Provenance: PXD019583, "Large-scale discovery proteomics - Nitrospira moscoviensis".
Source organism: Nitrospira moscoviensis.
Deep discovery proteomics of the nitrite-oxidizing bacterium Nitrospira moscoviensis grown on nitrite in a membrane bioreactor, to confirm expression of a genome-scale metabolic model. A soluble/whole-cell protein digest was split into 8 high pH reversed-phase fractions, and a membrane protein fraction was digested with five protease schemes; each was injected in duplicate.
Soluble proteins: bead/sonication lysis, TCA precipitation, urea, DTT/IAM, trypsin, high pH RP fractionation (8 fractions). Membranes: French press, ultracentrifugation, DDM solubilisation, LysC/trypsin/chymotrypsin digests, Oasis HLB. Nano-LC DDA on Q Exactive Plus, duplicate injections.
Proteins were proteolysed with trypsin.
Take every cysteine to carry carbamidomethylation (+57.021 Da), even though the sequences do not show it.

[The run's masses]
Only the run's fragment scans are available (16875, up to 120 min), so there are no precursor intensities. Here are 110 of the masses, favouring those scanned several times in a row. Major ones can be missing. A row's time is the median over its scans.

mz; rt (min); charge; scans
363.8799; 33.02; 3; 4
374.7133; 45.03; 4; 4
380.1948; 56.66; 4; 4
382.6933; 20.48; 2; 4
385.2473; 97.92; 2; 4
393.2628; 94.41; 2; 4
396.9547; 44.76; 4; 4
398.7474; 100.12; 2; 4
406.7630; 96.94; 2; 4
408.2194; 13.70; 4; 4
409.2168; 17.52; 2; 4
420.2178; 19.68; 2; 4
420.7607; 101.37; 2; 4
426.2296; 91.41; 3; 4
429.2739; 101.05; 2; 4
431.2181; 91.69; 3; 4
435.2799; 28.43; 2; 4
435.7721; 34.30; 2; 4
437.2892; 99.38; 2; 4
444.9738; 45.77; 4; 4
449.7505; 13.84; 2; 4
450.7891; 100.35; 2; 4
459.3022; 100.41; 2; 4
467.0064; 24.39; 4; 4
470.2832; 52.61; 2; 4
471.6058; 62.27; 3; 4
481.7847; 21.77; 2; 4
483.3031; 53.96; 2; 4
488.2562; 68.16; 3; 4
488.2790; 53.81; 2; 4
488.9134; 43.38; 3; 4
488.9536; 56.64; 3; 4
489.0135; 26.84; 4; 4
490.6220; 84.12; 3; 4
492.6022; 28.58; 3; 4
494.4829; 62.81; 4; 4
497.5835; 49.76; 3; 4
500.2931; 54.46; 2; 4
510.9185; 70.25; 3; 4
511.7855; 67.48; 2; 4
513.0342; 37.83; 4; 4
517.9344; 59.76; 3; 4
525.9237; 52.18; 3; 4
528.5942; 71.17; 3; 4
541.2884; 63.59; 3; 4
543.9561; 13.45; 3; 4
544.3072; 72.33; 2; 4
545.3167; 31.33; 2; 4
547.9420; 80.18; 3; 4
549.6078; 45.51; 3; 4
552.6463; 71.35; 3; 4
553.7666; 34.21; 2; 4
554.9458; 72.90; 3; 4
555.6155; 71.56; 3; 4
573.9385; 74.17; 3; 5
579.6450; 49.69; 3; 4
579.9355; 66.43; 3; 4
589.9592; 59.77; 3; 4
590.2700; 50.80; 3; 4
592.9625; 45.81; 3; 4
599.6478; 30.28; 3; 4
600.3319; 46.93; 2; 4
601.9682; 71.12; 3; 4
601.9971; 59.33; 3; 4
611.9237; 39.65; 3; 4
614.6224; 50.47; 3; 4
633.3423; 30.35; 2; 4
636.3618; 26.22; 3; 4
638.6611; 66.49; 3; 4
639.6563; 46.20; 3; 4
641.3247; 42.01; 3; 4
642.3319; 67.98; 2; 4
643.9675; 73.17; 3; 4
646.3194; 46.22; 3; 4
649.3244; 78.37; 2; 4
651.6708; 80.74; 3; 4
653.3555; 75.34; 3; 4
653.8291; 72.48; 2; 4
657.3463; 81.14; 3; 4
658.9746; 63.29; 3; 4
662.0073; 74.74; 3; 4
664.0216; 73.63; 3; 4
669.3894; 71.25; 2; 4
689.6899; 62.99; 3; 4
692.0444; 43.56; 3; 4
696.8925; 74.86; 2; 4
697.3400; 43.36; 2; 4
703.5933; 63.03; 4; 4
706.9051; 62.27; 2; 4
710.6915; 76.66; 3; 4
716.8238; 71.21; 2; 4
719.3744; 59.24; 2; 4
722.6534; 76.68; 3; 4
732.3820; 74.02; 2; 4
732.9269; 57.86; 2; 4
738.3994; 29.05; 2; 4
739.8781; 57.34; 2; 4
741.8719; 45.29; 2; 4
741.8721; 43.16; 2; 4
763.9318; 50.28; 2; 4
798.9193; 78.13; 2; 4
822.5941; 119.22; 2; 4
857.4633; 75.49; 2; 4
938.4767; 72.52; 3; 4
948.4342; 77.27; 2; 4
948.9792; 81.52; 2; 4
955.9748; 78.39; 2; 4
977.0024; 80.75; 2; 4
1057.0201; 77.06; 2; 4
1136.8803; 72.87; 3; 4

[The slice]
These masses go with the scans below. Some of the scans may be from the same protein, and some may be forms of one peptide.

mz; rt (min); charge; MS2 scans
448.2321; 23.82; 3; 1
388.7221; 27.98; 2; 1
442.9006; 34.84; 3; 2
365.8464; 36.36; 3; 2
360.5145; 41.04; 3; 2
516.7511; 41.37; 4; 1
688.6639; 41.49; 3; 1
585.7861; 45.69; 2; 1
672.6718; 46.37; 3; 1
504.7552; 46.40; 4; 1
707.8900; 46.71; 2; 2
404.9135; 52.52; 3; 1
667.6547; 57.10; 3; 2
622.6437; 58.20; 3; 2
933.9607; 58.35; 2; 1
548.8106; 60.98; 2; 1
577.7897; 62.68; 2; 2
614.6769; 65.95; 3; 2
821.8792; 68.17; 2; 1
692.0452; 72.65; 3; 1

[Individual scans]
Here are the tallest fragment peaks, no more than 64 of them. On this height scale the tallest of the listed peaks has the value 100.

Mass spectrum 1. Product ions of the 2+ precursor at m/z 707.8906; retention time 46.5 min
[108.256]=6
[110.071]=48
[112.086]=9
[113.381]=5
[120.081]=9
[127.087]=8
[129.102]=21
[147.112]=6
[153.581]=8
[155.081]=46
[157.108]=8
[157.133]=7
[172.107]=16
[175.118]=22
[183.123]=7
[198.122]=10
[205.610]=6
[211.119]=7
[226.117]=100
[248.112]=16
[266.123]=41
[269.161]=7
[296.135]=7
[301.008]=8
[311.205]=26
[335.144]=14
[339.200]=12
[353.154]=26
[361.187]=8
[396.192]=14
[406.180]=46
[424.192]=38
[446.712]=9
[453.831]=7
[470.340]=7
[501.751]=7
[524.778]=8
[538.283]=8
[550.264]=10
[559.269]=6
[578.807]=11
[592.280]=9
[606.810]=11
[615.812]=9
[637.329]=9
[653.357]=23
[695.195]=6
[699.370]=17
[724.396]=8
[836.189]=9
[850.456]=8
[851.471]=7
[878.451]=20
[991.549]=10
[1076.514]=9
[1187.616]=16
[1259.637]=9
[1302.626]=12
Likeliest peptide: RAPVIAFVAEGER (strong, 90%)
Marked peaks: 175.118 is y1, 361.187 is y3, 878.451 is y8, 157.108 is y1-H2O, 211.119 is b2-NH3, 699.370 is precursor-NH3++, 112.086 is imm R-NH3, 120.081 is imm F

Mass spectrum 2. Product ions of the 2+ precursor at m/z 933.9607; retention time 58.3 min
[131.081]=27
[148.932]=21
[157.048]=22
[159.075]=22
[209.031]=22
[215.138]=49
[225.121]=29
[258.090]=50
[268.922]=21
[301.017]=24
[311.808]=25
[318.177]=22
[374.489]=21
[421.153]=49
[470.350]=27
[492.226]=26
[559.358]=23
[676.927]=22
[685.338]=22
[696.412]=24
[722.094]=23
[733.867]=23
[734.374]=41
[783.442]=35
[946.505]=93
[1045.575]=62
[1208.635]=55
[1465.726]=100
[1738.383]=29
Likeliest peptide: ELGTPCYVYSHATLVR isolated at M+1 (strong, 90%)
Marked peaks: 559.358 is y5, 696.412 is y6, 783.442 is y7, 946.505 is y8, 1045.575 is y9, 1208.635 is y10, 1465.726 is y12, 225.121 is b2-H2O, 215.138 is a2, 131.081 is GT-CO internal, 159.075 is GT internal, 258.090 is PC internal, 421.153 is PCY internal

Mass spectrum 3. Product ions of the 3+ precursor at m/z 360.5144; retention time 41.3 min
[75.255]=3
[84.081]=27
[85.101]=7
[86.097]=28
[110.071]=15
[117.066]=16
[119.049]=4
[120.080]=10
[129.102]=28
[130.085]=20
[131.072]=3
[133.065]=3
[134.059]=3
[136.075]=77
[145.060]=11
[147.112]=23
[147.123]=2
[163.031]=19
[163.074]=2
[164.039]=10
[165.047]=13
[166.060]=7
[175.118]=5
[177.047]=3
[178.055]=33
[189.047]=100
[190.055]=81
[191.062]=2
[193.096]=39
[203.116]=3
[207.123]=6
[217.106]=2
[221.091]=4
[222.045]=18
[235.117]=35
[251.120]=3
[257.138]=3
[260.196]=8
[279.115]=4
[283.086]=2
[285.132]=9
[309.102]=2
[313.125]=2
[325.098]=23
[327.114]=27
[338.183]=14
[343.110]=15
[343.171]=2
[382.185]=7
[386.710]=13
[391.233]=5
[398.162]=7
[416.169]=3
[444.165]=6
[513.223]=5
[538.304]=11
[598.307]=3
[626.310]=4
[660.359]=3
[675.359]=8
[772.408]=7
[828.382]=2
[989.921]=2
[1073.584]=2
Likeliest peptide: SGYPHFMLK (very strong, 99%)
Marked peaks: 147.112 is y1, 260.196 is y2, 391.233 is y3, 538.304 is y4, 675.359 is y5, 338.183 is y5++, 772.408 is y6, 386.710 is y6++, 145.060 is b2, 129.102 is y1-H2O, 130.085 is y1-NH3, 117.066 is a2, 382.185 is PHF internal, 513.223 is PHFM internal, 626.310 is PHFML internal, 84.081 is imm K-NH3, 86.097 is imm L/I, 110.071 is imm H, 120.080 is imm F, 136.075 is imm Y

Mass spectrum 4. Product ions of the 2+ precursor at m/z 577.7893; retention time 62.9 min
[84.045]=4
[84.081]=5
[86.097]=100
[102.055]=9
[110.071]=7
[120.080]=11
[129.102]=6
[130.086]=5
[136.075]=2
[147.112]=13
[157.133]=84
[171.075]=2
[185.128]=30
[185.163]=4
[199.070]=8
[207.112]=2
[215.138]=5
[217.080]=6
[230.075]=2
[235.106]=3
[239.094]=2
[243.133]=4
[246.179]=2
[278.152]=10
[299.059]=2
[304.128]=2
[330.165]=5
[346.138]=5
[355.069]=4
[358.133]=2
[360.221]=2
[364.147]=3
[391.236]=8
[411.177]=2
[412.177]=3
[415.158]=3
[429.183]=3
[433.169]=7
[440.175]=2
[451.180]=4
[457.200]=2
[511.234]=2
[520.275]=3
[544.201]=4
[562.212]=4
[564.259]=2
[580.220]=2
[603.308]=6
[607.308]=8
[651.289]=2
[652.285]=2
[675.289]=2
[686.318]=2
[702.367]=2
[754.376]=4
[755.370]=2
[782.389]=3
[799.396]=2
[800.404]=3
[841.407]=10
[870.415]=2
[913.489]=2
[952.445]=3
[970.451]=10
Likeliest peptide: ALESFSEIMK (very strong, 99%)
Marked peaks: 147.112 is y1, 278.152 is y2, 391.236 is y3, 520.275 is y4, 607.308 is y5, 754.376 is y6, 841.407 is y7, 970.451 is y8, 185.128 is b2, 129.102 is y1-H2O, 130.086 is y1-NH3, 952.445 is y8-H2O, 157.133 is a2, 199.070 is ES-H2O internal, 207.112 is SF-CO internal, 215.138 is LE-CO internal, 217.080 is ES internal, 235.106 is SF internal, 243.133 is LE internal, 330.165 is LES internal, 346.138 is ESF-H2O internal, 364.147 is ESF internal, 451.180 is ESFS internal, 84.045 is imm E-H2O, 84.081 is imm K-NH3, 86.097 is imm L/I, 102.055 is imm E, 120.080 is imm F
Probable second peptide in the scan: QYHVGTLILVGADNVK, 3+, precursor 576.32. Ions: 246.179 is y2, 360.221 is y3, 429.183 is b3, 603.308 is y6, 686.318 is b6

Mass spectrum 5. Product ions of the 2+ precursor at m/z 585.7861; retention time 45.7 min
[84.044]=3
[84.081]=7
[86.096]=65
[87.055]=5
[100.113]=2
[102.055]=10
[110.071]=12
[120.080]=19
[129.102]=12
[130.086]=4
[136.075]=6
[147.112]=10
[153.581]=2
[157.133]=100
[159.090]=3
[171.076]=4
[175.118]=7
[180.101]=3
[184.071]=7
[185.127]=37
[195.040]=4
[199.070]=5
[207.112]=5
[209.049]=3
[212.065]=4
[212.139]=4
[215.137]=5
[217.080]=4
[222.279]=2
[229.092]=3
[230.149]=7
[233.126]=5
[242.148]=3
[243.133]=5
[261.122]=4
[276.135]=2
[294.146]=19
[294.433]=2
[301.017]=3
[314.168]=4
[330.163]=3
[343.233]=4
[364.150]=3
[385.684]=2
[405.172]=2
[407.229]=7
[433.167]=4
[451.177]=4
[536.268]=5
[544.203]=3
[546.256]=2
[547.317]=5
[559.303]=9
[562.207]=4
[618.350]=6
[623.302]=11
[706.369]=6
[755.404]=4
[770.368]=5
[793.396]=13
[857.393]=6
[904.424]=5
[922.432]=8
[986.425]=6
Compared with scan 4, the neutral mass is about 15.99 Da heavier. Recurring here: that scan's b2 and y1. Shifted by that mass: scan 4's y2 to 294.146, y3 to 407.229, y4 to 536.268, y5 to 623.302, y6 to 770.368.
Likeliest peptide: ALESFSEIM(ox)K (very strong, 99%)
Marked peaks: 147.112 is y1, 294.146 is y2, 407.229 is y3, 536.268 is y4, 623.302 is y5, 770.368 is y6, 385.684 is y6++, 857.393 is y7, 185.127 is b2, 314.168 is b3, 129.102 is y1-H2O, 130.086 is y1-NH3, 230.149 is y2-CH4SO, 276.135 is y2-H2O, 343.233 is y3-CH4SO, 559.303 is y5-CH4SO, 706.369 is y6-CH4SO, 157.133 is a2, 199.070 is ES-H2O internal, 215.137 is LE-CO internal, 217.080 is ES internal, 243.133 is LE internal, 261.122 is IM(ox) internal, 330.163 is LES internal, 364.150 is ESF internal, 451.177 is ESFS internal, 84.044 is imm E-H2O, 84.081 is imm K-NH3, 86.096 is imm L/I, 102.055 is imm E, 120.080 is imm F

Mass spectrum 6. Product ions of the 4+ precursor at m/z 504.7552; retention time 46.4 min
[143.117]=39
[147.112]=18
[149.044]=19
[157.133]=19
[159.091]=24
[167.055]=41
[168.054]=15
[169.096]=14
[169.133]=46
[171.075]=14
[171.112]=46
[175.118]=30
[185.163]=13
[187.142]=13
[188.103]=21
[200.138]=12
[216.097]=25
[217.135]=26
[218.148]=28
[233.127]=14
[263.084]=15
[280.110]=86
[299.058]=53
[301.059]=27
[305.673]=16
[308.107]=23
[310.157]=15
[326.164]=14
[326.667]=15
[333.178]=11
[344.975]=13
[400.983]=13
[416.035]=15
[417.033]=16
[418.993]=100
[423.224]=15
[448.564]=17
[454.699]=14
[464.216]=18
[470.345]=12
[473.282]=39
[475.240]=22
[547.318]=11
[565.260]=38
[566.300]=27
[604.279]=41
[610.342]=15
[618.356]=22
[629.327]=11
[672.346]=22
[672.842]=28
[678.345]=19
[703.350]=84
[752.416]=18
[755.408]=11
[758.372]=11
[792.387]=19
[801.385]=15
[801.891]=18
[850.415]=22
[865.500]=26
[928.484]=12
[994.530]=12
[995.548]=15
Likeliest peptide: VALMSGNPDHELAAHGIQR (very strong, 99%)
Marked peaks: 175.118 is y1, 473.282 is y4, 610.342 is y5, 305.673 is y5++, 752.416 is y7, 865.500 is y8, 994.530 is y9, 566.300 is y10++, 672.346 is y12++, 448.564 is y12+++, 801.385 is y15++, 171.112 is b2, 792.387 is y15-H2O++, 143.117 is a2, 672.842 is y12++ isotope, 801.891 is y15++ isotope
Probable second peptide in the scan: CFVENWR, 2+, precursor 505.73. Ions: 308.107 is b2, 475.240 is y3, 604.279 is y4, 703.350 is y5, 850.415 is y6

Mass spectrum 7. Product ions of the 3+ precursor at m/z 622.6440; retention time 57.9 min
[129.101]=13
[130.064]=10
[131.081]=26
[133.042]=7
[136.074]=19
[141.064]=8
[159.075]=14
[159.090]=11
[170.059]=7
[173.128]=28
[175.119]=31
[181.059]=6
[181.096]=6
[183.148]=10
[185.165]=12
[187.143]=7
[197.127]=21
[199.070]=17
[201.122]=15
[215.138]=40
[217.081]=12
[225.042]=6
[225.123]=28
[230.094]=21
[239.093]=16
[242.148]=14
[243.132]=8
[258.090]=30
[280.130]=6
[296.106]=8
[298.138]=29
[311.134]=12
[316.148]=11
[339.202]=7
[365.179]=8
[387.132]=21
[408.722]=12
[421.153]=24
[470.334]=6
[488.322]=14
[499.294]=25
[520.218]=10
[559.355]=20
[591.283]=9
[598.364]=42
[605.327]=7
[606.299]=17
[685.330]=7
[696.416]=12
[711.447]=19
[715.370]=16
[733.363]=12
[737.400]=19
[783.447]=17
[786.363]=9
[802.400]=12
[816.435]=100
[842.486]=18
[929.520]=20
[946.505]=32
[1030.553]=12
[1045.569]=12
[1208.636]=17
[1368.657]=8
Likeliest peptide: ELGTPCYVYSHATLVR (very strong, 99%)
Marked peaks: 175.119 is y1, 488.322 is y4, 559.355 is y5, 696.416 is y6, 783.447 is y7, 946.505 is y8, 1045.569 is y9, 1208.636 is y10, 1368.657 is y11, 733.363 is y12++, 243.132 is b2, 225.123 is b2-H2O, 215.138 is a2, 421.153 is PCY internal, 520.218 is PCYV internal, 133.042 is imm C(cam), 136.074 is imm Y
Probable second peptide in the scan: ESVLPLQMATR, 2+, precursor 622.83. Ions: 217.081 is b2, 316.148 is b3, 606.299 is y5, 816.435 is y7, 929.520 is y8

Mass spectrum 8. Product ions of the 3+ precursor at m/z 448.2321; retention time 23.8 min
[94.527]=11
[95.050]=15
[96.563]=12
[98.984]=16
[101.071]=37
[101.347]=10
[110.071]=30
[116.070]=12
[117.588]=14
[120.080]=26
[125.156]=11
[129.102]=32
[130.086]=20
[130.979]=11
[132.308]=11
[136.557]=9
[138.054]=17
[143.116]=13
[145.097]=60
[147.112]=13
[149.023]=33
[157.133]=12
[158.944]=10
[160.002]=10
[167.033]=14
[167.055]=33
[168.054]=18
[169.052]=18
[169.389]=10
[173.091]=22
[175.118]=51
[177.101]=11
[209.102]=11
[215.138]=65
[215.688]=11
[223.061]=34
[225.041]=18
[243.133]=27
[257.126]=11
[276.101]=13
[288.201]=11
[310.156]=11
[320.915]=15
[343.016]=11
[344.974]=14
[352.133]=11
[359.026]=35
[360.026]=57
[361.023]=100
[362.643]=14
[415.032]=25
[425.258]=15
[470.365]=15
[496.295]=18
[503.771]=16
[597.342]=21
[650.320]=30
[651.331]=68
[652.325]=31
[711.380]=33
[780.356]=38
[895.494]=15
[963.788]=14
Likeliest peptide: TAM(ox)QALNTAHLR (very strong, 99%)
Marked peaks: 175.118 is y1, 288.201 is y2, 425.258 is y3, 496.295 is y4, 597.342 is y5, 711.380 is y6, 173.091 is b2, 503.771 is y9-NH3++, 145.097 is a2, 101.071 is imm Q, 110.071 is imm H

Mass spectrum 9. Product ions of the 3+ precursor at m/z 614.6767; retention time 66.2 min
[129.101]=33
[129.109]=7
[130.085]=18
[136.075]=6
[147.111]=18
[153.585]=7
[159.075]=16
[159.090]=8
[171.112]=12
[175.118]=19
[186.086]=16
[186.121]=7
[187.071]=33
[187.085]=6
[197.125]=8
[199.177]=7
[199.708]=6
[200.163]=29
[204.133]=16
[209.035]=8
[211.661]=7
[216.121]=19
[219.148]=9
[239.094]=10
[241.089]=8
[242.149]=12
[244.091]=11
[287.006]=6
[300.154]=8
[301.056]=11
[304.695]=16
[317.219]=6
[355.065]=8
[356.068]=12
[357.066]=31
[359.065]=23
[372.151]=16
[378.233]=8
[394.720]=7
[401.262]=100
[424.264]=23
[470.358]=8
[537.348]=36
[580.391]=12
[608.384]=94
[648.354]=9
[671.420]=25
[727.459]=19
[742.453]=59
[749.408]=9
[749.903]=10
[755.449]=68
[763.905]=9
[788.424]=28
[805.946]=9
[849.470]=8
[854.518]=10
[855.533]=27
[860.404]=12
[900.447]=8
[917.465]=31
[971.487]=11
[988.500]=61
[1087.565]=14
Likeliest peptide: RAPVIAFVAEGERELGK (very strong, 99%)
Marked peaks: 147.111 is y1, 204.133 is y2, 317.219 is y3, 788.424 is y7, 394.720 is y7++, 917.465 is y8, 988.500 is y9, 1087.565 is y10, 424.264 is b4, 537.348 is b5, 608.384 is b6, 304.695 is b6++, 755.449 is b7, 378.233 is b7++, 854.518 is b8, 129.101 is y1-H2O, 130.085 is y1-NH3, 186.121 is y2-H2O, 900.447 is y8-NH3, 580.391 is a6, 727.459 is a7, 300.154 is VAE internal

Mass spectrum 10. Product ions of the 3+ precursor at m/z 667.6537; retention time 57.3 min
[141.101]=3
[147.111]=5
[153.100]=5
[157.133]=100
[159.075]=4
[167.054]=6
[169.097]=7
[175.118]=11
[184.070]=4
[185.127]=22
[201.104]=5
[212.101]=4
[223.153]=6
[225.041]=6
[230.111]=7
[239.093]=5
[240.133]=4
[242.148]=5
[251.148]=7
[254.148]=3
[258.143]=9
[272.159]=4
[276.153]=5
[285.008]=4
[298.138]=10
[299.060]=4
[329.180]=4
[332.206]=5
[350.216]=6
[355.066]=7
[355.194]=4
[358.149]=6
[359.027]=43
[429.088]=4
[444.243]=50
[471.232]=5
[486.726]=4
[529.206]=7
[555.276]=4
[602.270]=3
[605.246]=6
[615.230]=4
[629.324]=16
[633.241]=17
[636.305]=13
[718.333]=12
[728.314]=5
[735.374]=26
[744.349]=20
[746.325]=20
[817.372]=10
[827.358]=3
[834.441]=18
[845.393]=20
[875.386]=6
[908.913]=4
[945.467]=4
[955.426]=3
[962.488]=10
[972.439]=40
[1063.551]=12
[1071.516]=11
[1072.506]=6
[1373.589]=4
Likeliest peptide: AIGSMGYHIVPMN(deam)GQPAEK (very strong, 99%)
Marked peaks: 147.111 is y1, 276.153 is y2, 444.243 is y4, 629.324 is y6, 744.349 is y7, 875.386 is y8, 972.439 is y9, 486.726 is y9++, 1071.516 is y10, 908.913 is y17++, 185.127 is b2, 242.148 is b3, 329.180 is b4, 817.372 is b8, 258.143 is y2-H2O, 555.276 is y5-NH3, 955.426 is y9-NH3, 157.133 is a2, 141.101 is PA-CO internal, 169.097 is PA internal, 223.153 is HI-CO internal, 251.148 is HI internal, 298.138 is PAE internal, 350.216 is HIV internal, 358.149 is GYH internal, 471.232 is GYHI internal, 529.206 is PMN(deam)GQ internal

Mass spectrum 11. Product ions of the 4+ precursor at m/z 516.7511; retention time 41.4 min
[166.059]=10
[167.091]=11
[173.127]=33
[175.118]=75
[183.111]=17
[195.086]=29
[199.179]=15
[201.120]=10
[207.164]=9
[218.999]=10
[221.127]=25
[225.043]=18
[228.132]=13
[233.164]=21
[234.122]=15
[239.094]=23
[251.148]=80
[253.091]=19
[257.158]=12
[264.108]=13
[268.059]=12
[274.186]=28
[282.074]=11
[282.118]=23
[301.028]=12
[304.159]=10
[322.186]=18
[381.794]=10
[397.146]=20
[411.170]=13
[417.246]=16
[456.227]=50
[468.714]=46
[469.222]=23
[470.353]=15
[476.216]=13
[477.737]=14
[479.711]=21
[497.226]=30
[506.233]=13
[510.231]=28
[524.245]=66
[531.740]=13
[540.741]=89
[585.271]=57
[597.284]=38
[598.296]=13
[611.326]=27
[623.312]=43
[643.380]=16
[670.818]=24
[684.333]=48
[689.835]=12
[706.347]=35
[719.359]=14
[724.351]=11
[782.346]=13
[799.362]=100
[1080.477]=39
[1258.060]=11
Likeliest peptide: LHASDVTFLSGHDVEGSHR (very strong, 99%)
Marked peaks: 175.118 is y1, 456.227 is y4, 585.271 is y5, 684.333 is y6, 799.362 is y7, 468.714 is y8++, 497.226 is y9++, 1080.477 is y10, 540.741 is y10++, 597.284 is y11++, 670.818 is y12++, 251.148 is b2, 322.186 is b3, 524.245 is b5, 623.312 is b6, 724.351 is b7, 782.346 is y7-NH3, 531.740 is y10-H2O++, 506.233 is b5-H2O, 706.347 is b7-H2O, 167.091 is GH-CO internal, 195.086 is GH internal, 253.091 is HD internal, 264.108 is SGH-H2O internal, 282.118 is SGH internal, 397.146 is SGHD internal

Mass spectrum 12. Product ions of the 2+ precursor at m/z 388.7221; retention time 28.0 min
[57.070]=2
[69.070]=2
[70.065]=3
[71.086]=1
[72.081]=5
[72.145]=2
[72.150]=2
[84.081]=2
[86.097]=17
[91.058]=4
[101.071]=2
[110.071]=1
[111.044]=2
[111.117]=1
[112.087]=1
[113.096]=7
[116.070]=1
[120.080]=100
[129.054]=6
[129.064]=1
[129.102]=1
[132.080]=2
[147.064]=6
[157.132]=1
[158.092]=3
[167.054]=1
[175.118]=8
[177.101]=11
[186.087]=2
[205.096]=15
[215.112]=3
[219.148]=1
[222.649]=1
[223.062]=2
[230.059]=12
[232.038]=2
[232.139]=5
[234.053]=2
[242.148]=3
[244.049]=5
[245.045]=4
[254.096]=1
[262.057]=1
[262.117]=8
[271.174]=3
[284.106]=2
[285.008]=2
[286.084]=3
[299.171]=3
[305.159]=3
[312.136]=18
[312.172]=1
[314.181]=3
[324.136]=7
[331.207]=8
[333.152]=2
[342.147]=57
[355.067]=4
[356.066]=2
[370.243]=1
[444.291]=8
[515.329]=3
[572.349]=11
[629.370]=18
Likeliest peptide: FGGAIVGR (very strong, 99%)
Marked peaks: 175.118 is y1, 232.139 is y2, 331.207 is y3, 444.291 is y4, 222.649 is y4++, 515.329 is y5, 572.349 is y6, 629.370 is y7, 205.096 is b2, 262.117 is b3, 333.152 is b4, 158.092 is y1-NH3, 215.112 is y2-NH3, 314.181 is y3-NH3, 177.101 is a2, 305.159 is a4, 101.071 is GA-CO internal, 129.064 is GA internal, 186.087 is GGA internal, 242.148 is GAI internal, 299.171 is GGAI internal, 72.081 is imm V, 86.097 is imm L/I, 112.087 is imm R-NH3, 120.080 is imm F

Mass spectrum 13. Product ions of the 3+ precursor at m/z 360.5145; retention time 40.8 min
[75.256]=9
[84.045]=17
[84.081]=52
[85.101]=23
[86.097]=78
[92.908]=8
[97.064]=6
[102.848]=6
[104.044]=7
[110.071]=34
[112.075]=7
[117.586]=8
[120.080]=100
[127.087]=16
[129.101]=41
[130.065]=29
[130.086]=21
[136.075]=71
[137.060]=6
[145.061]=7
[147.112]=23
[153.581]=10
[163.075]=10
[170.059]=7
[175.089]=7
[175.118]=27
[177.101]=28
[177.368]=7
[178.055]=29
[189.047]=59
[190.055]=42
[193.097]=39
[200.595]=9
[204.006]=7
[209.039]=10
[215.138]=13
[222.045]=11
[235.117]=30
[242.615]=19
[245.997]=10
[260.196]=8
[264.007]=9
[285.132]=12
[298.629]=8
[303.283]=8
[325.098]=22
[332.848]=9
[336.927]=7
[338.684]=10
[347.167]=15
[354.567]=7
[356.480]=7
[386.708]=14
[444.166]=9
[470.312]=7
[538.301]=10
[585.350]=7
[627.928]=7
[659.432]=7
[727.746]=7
The same precursor as scan 3. The peaks in common include that scan's b2, y1, y2, y4 and y6++.
Likeliest peptide: SGYPHFMLK (very strong, 98%)
Marked peaks: 147.112 is y1, 260.196 is y2, 538.301 is y4, 386.708 is y6++, 145.061 is b2, 129.101 is y1-H2O, 130.086 is y1-NH3, 84.081 is imm K-NH3, 86.097 is imm L/I, 110.071 is imm H, 120.080 is imm F, 136.075 is imm Y

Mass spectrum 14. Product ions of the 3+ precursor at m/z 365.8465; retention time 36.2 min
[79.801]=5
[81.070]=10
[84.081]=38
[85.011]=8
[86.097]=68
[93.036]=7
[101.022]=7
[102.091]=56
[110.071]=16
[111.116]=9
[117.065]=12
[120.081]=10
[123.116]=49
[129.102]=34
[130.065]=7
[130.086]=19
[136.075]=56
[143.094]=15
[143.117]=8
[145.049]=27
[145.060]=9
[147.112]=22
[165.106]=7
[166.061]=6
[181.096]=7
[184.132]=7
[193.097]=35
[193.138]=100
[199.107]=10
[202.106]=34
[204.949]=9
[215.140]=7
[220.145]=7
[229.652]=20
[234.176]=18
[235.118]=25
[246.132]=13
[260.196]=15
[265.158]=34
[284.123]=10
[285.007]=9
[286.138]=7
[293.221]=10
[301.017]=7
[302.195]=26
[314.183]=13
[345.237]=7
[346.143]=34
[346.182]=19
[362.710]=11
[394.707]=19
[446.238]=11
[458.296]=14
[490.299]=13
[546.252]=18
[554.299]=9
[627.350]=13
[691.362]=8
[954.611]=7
Relative to scan 13, the neutral mass is about 16.00 Da heavier. Recurring here: that scan's b2, y1 and y2. Moved by the same mass, divided by the ion's charge: scan 13's y4 to 554.299, y6++ to 394.707.
Likeliest peptide: SGYPHFM(ox)LK (very strong, 99%)
Marked peaks: 147.112 is y1, 260.196 is y2, 554.299 is y4, 691.362 is y5, 346.182 is y5++, 394.707 is y6++, 145.060 is b2, 129.102 is y1-H2O, 130.086 is y1-NH3, 490.299 is y4-CH4SO, 314.183 is y5-CH4SO++, 362.710 is y6-CH4SO++, 117.065 is a2, 84.081 is imm K-NH3, 86.097 is imm L/I, 110.071 is imm H, 120.081 is imm F, 136.075 is imm Y

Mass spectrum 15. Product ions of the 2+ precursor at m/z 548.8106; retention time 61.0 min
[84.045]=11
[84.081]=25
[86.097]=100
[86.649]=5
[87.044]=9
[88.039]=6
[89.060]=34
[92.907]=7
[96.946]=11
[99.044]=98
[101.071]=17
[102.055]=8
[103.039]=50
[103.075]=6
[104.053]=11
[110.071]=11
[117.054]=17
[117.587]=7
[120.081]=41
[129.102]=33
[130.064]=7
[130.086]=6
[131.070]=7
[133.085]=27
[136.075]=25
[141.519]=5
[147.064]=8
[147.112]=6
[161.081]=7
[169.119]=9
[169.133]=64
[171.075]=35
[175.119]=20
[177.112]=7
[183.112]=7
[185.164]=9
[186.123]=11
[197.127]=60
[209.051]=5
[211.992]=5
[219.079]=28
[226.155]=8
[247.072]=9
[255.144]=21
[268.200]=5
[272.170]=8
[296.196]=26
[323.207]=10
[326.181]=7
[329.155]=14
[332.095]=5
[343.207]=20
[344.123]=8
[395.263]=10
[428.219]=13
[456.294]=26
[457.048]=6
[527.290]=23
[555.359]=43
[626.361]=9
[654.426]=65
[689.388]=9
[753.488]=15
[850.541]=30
Likeliest peptide: DMPVVVLAPR (very strong, 99%)
Marked peaks: 175.119 is y1, 272.170 is y2, 343.207 is y3, 456.294 is y4, 555.359 is y5, 654.426 is y6, 753.488 is y7, 850.541 is y8, 247.072 is b2, 344.123 is b3, 255.144 is y2-NH3, 326.181 is y3-NH3, 88.039 is a1, 219.079 is a2, 296.196 is PVV internal, 395.263 is PVVV internal, 86.097 is imm L/I, 104.053 is imm M

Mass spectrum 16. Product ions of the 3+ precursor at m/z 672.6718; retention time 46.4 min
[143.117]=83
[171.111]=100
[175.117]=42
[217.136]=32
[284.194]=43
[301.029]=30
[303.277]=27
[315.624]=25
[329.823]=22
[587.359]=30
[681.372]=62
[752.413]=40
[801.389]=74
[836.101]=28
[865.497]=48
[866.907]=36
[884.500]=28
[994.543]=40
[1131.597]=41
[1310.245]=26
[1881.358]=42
The same neutral mass as scan 6, at another charge and at about the same time. The peaks in common include that scan's b2, y1, y7, y8, y9 and y15++.
Likeliest peptide: VALMSGNPDHELAAHGIQR (very strong, 99%)
Marked peaks: 175.117 is y1, 681.372 is y6, 752.413 is y7, 865.497 is y8, 994.543 is y9, 1131.597 is y10, 801.389 is y15++, 866.907 is y16++, 171.111 is b2, 284.194 is b3, 143.117 is a2

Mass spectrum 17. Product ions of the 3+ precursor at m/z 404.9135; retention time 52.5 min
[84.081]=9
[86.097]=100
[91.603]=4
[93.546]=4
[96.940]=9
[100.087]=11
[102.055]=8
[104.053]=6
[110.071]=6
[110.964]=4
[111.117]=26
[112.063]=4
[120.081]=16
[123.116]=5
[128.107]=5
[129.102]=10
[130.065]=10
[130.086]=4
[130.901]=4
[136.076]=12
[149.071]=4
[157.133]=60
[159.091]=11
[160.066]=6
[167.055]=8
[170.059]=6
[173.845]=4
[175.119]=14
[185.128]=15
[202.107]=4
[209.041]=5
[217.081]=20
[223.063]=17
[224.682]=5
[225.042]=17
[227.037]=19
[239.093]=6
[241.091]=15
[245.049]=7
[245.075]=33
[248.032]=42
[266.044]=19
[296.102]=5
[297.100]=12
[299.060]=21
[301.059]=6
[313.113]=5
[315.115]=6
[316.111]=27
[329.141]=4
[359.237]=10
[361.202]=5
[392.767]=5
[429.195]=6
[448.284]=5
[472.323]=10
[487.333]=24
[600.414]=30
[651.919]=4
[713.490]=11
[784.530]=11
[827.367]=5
Likeliest peptide: ALDEALLAIRK (very strong, 99%)
Marked peaks: 487.333 is y4, 600.414 is y5, 713.490 is y6, 784.530 is y7, 392.767 is y7++, 185.128 is b2, 429.195 is b4, 129.102 is y1-H2O, 130.086 is y1-NH3, 448.284 is y8-H2O++, 157.133 is a2, 316.111 is DEA internal, 84.081 is imm K-NH3, 86.097 is imm L/I, 102.055 is imm E

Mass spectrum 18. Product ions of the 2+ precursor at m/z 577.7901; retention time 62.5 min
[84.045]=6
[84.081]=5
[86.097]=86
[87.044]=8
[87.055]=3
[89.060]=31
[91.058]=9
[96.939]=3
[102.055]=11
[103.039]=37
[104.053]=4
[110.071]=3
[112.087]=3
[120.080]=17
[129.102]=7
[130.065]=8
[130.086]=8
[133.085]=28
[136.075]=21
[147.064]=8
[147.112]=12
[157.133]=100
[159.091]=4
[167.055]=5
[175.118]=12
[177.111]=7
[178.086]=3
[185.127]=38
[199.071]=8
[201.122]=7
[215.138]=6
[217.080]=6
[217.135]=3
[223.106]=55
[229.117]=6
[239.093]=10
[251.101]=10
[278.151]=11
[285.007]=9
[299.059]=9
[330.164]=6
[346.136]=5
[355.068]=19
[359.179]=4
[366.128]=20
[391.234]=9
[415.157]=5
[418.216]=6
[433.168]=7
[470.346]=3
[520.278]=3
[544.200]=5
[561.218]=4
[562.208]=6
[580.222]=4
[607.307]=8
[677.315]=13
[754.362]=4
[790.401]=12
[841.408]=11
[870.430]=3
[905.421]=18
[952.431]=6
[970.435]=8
The same precursor as scan 4 and at about the same time. The peaks in common include that scan's b2, y1, y2, y3, y4, y5 and y7.
Likeliest peptide: ALESFSEIMK (very strong, 99%)
Marked peaks: 147.112 is y1, 278.151 is y2, 391.234 is y3, 520.278 is y4, 607.307 is y5, 841.408 is y7, 185.127 is b2, 129.102 is y1-H2O, 130.086 is y1-NH3, 952.431 is y8-H2O, 157.133 is a2, 330.164 is LES internal, 84.045 is imm E-H2O, 84.081 is imm K-NH3, 86.097 is imm L/I, 102.055 is imm E, 104.053 is imm M, 120.080 is imm F

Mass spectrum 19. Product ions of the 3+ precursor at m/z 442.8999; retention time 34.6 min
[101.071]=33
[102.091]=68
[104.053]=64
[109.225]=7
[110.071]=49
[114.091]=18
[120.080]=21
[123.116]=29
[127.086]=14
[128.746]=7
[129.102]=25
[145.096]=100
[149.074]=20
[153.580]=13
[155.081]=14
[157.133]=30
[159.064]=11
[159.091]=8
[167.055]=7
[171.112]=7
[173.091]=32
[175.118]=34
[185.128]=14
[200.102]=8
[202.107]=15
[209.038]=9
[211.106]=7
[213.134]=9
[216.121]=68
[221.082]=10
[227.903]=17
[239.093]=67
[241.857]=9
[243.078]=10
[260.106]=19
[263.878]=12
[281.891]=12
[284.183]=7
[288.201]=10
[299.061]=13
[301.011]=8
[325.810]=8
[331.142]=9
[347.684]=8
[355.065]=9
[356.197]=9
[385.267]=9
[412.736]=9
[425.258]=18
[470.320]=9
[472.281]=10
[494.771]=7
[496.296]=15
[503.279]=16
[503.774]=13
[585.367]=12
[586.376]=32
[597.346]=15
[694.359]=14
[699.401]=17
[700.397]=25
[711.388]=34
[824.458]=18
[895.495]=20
Compared with scan 8, the neutral mass is about 16.00 Da lighter. Shared peaks include scan 8's b2, y1, y2, y3, y4, y5 and y6.
Likeliest peptide: TAMQALNTAHLR (very strong, 99%)
Marked peaks: 175.118 is y1, 288.201 is y2, 425.258 is y3, 213.134 is y3++, 496.296 is y4, 597.346 is y5, 711.388 is y6, 356.197 is y6++, 824.458 is y7, 412.736 is y7++, 895.495 is y8, 173.091 is b2, 694.359 is y6-NH3, 347.684 is y6-NH3++, 503.279 is y9-H2O++, 503.774 is y9-NH3++, 155.081 is b2-H2O, 145.096 is a2, 331.142 is AMQ internal, 101.071 is imm Q, 104.053 is imm M, 110.071 is imm H

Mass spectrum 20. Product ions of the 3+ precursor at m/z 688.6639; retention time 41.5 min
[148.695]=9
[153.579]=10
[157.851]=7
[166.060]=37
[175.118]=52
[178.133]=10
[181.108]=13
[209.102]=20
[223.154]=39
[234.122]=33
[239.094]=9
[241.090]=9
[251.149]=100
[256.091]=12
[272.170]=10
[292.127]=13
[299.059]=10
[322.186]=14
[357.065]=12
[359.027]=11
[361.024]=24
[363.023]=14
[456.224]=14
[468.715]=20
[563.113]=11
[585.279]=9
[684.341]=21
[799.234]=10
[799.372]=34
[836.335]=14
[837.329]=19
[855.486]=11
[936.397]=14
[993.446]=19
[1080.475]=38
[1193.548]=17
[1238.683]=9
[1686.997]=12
The same neutral mass as scan 11, in a different charge state and at about the same time. Recurring here: scan 11's b2, b3, y1, y4, y6, y7, y8++ and y10.
Likeliest peptide: LHASDVTFLSGHDVEGSHR (very strong, 99%)
Marked peaks: 175.118 is y1, 456.224 is y4, 684.341 is y6, 799.372 is y7, 468.715 is y8++, 993.446 is y9, 1080.475 is y10, 1193.548 is y11, 251.149 is b2, 322.186 is b3, 223.154 is a2, 181.108 is HA-CO internal, 209.102 is HA internal

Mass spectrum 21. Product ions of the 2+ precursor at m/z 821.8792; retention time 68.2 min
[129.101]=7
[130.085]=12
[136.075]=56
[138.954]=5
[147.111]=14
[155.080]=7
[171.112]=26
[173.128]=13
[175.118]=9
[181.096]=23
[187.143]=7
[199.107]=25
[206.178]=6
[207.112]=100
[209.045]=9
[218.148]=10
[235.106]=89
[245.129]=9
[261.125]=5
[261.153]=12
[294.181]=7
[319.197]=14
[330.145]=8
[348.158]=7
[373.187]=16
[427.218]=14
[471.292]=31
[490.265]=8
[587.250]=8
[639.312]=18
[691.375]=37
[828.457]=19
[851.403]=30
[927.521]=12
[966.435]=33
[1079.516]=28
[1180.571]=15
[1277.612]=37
Likeliest peptide: AYMPTIDCPFQTAK (very strong, 99%)
Marked peaks: 147.111 is y1, 218.148 is y2, 319.197 is y3, 691.375 is y6, 851.403 is y7, 966.435 is y8, 1079.516 is y9, 1180.571 is y10, 1277.612 is y11, 639.312 is y11++, 235.106 is b2, 129.101 is y1-H2O, 130.085 is y1-NH3, 207.112 is a2, 171.112 is PT-CO internal, 181.096 is PT-H2O internal, 199.107 is PT internal, 245.129 is PF internal, 330.145 is MPT internal, 373.187 is PFQ internal, 427.218 is PTID internal, 587.250 is PTIDC internal, 136.075 is imm Y

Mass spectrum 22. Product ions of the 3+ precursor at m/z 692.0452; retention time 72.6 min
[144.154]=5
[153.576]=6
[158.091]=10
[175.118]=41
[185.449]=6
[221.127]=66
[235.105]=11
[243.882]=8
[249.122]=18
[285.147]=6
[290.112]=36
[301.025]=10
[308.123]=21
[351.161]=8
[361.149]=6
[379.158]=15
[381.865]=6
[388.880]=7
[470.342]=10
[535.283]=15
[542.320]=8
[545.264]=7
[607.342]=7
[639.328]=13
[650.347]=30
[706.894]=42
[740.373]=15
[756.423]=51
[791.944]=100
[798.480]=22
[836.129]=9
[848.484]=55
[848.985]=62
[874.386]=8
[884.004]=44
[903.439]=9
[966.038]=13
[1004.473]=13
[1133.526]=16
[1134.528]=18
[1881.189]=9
Likeliest peptide: GSYALAVISEREPGTLIAAR (strong, 90%)
Marked peaks: 175.118 is y1, 798.480 is y8, 542.320 is y10++, 650.347 is y12++, 706.894 is y13++, 756.423 is y14++, 791.944 is y15++, 848.484 is y16++, 884.004 is y17++, 308.123 is b3, 379.158 is b4, 158.091 is y1-NH3, 290.112 is b3-H2O, 361.149 is b4-H2O, 545.264 is b6-H2O, 351.161 is a4, 235.105 is YA internal, 848.985 is y16++ isotope
Probable second peptide in the scan: TFETYTGYLMR, 2+, precursor 691.32. Ions: 249.122 is b2, 639.328 is y5, 740.373 is y6, 903.439 is y7, 1004.473 is y8, 1133.526 is y9

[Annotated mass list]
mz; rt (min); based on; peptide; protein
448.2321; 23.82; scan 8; TAM(ox)QALNTAHLR; Putative Cytochrome P450 (A0A0K2G7L5)
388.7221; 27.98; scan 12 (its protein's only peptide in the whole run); FGGAIVGR; Coenzyme Q-binding protein COQ10 START domain-containing protein (A0A0K2GHU2) (rests on one peptide)
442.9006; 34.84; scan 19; TAMQALNTAHLR; Putative Cytochrome P450 (A0A0K2G7L5)
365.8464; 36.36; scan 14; SGYPHFM(ox)LK; glmS
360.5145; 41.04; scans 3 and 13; SGYPHFMLK; glmS
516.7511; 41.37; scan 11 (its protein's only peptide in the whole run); LHASDVTFLSGHDVEGSHR; cobA (rests on one peptide)
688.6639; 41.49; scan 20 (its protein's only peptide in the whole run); LHASDVTFLSGHDVEGSHR; cobA (rests on one peptide)
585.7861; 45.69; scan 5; ALESFSEIM(ox)K; Uncharacterized protein (A0A0K2GCF0)
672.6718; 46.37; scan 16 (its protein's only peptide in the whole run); VALMSGNPDHELAAHGIQR; Putative Response Regulator (A0A0K2GGH4) (rests on one peptide)
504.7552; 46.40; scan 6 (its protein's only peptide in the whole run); VALMSGNPDHELAAHGIQR; Putative Response Regulator (A0A0K2GGH4) (rests on one peptide)
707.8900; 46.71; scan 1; RAPVIAFVAEGER; glmS
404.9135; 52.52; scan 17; ALDEALLAIRK; Putative Cytochrome P450 (A0A0K2G7L5)
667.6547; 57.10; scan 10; AIGSMGYHIVPMN(deam)GQPAEK; Uncharacterized protein (A0A0K2GCF0)
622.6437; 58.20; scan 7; ELGTPCYVYSHATLVR; lysA
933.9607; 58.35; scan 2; ELGTPCYVYSHATLVR isolated at M+1; lysA
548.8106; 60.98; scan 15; DMPVVVLAPR; glmS
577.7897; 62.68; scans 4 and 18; ALESFSEIMK; Uncharacterized protein (A0A0K2GCF0)
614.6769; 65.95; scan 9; RAPVIAFVAEGERELGK; glmS
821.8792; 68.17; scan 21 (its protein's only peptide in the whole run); AYMPTIDCPFQTAK; Metallophosphoesterase (A0A0K2GI66) (rests on one peptide)
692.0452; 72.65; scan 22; GSYALAVISEREPGTLIAAR; glmS

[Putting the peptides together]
- Scans 1, 3, 9, 13, 14, 15 and 22: 5 peptides of Glutamine--fructose-6-phosphate aminotransferase [isomerizing] (glmS, A0A0K2GGT3). These scans cover residues 154-173, 246-254, 514-523 and 541-557 of its 609 residues.
- Scans 4, 5, 10 and 18: 2 peptides of Uncharacterized protein (NITMOv2_2220, A0A0K2GCF0). These scans cover residues 9-18 and 37-55 of its 92 residues.
- Scans 8, 17 and 19: 2 peptides of Putative Cytochrome P450 (NITMOv2_0520, A0A0K2G7L5). These scans cover residues 131-142 and 234-244 of its 515 residues.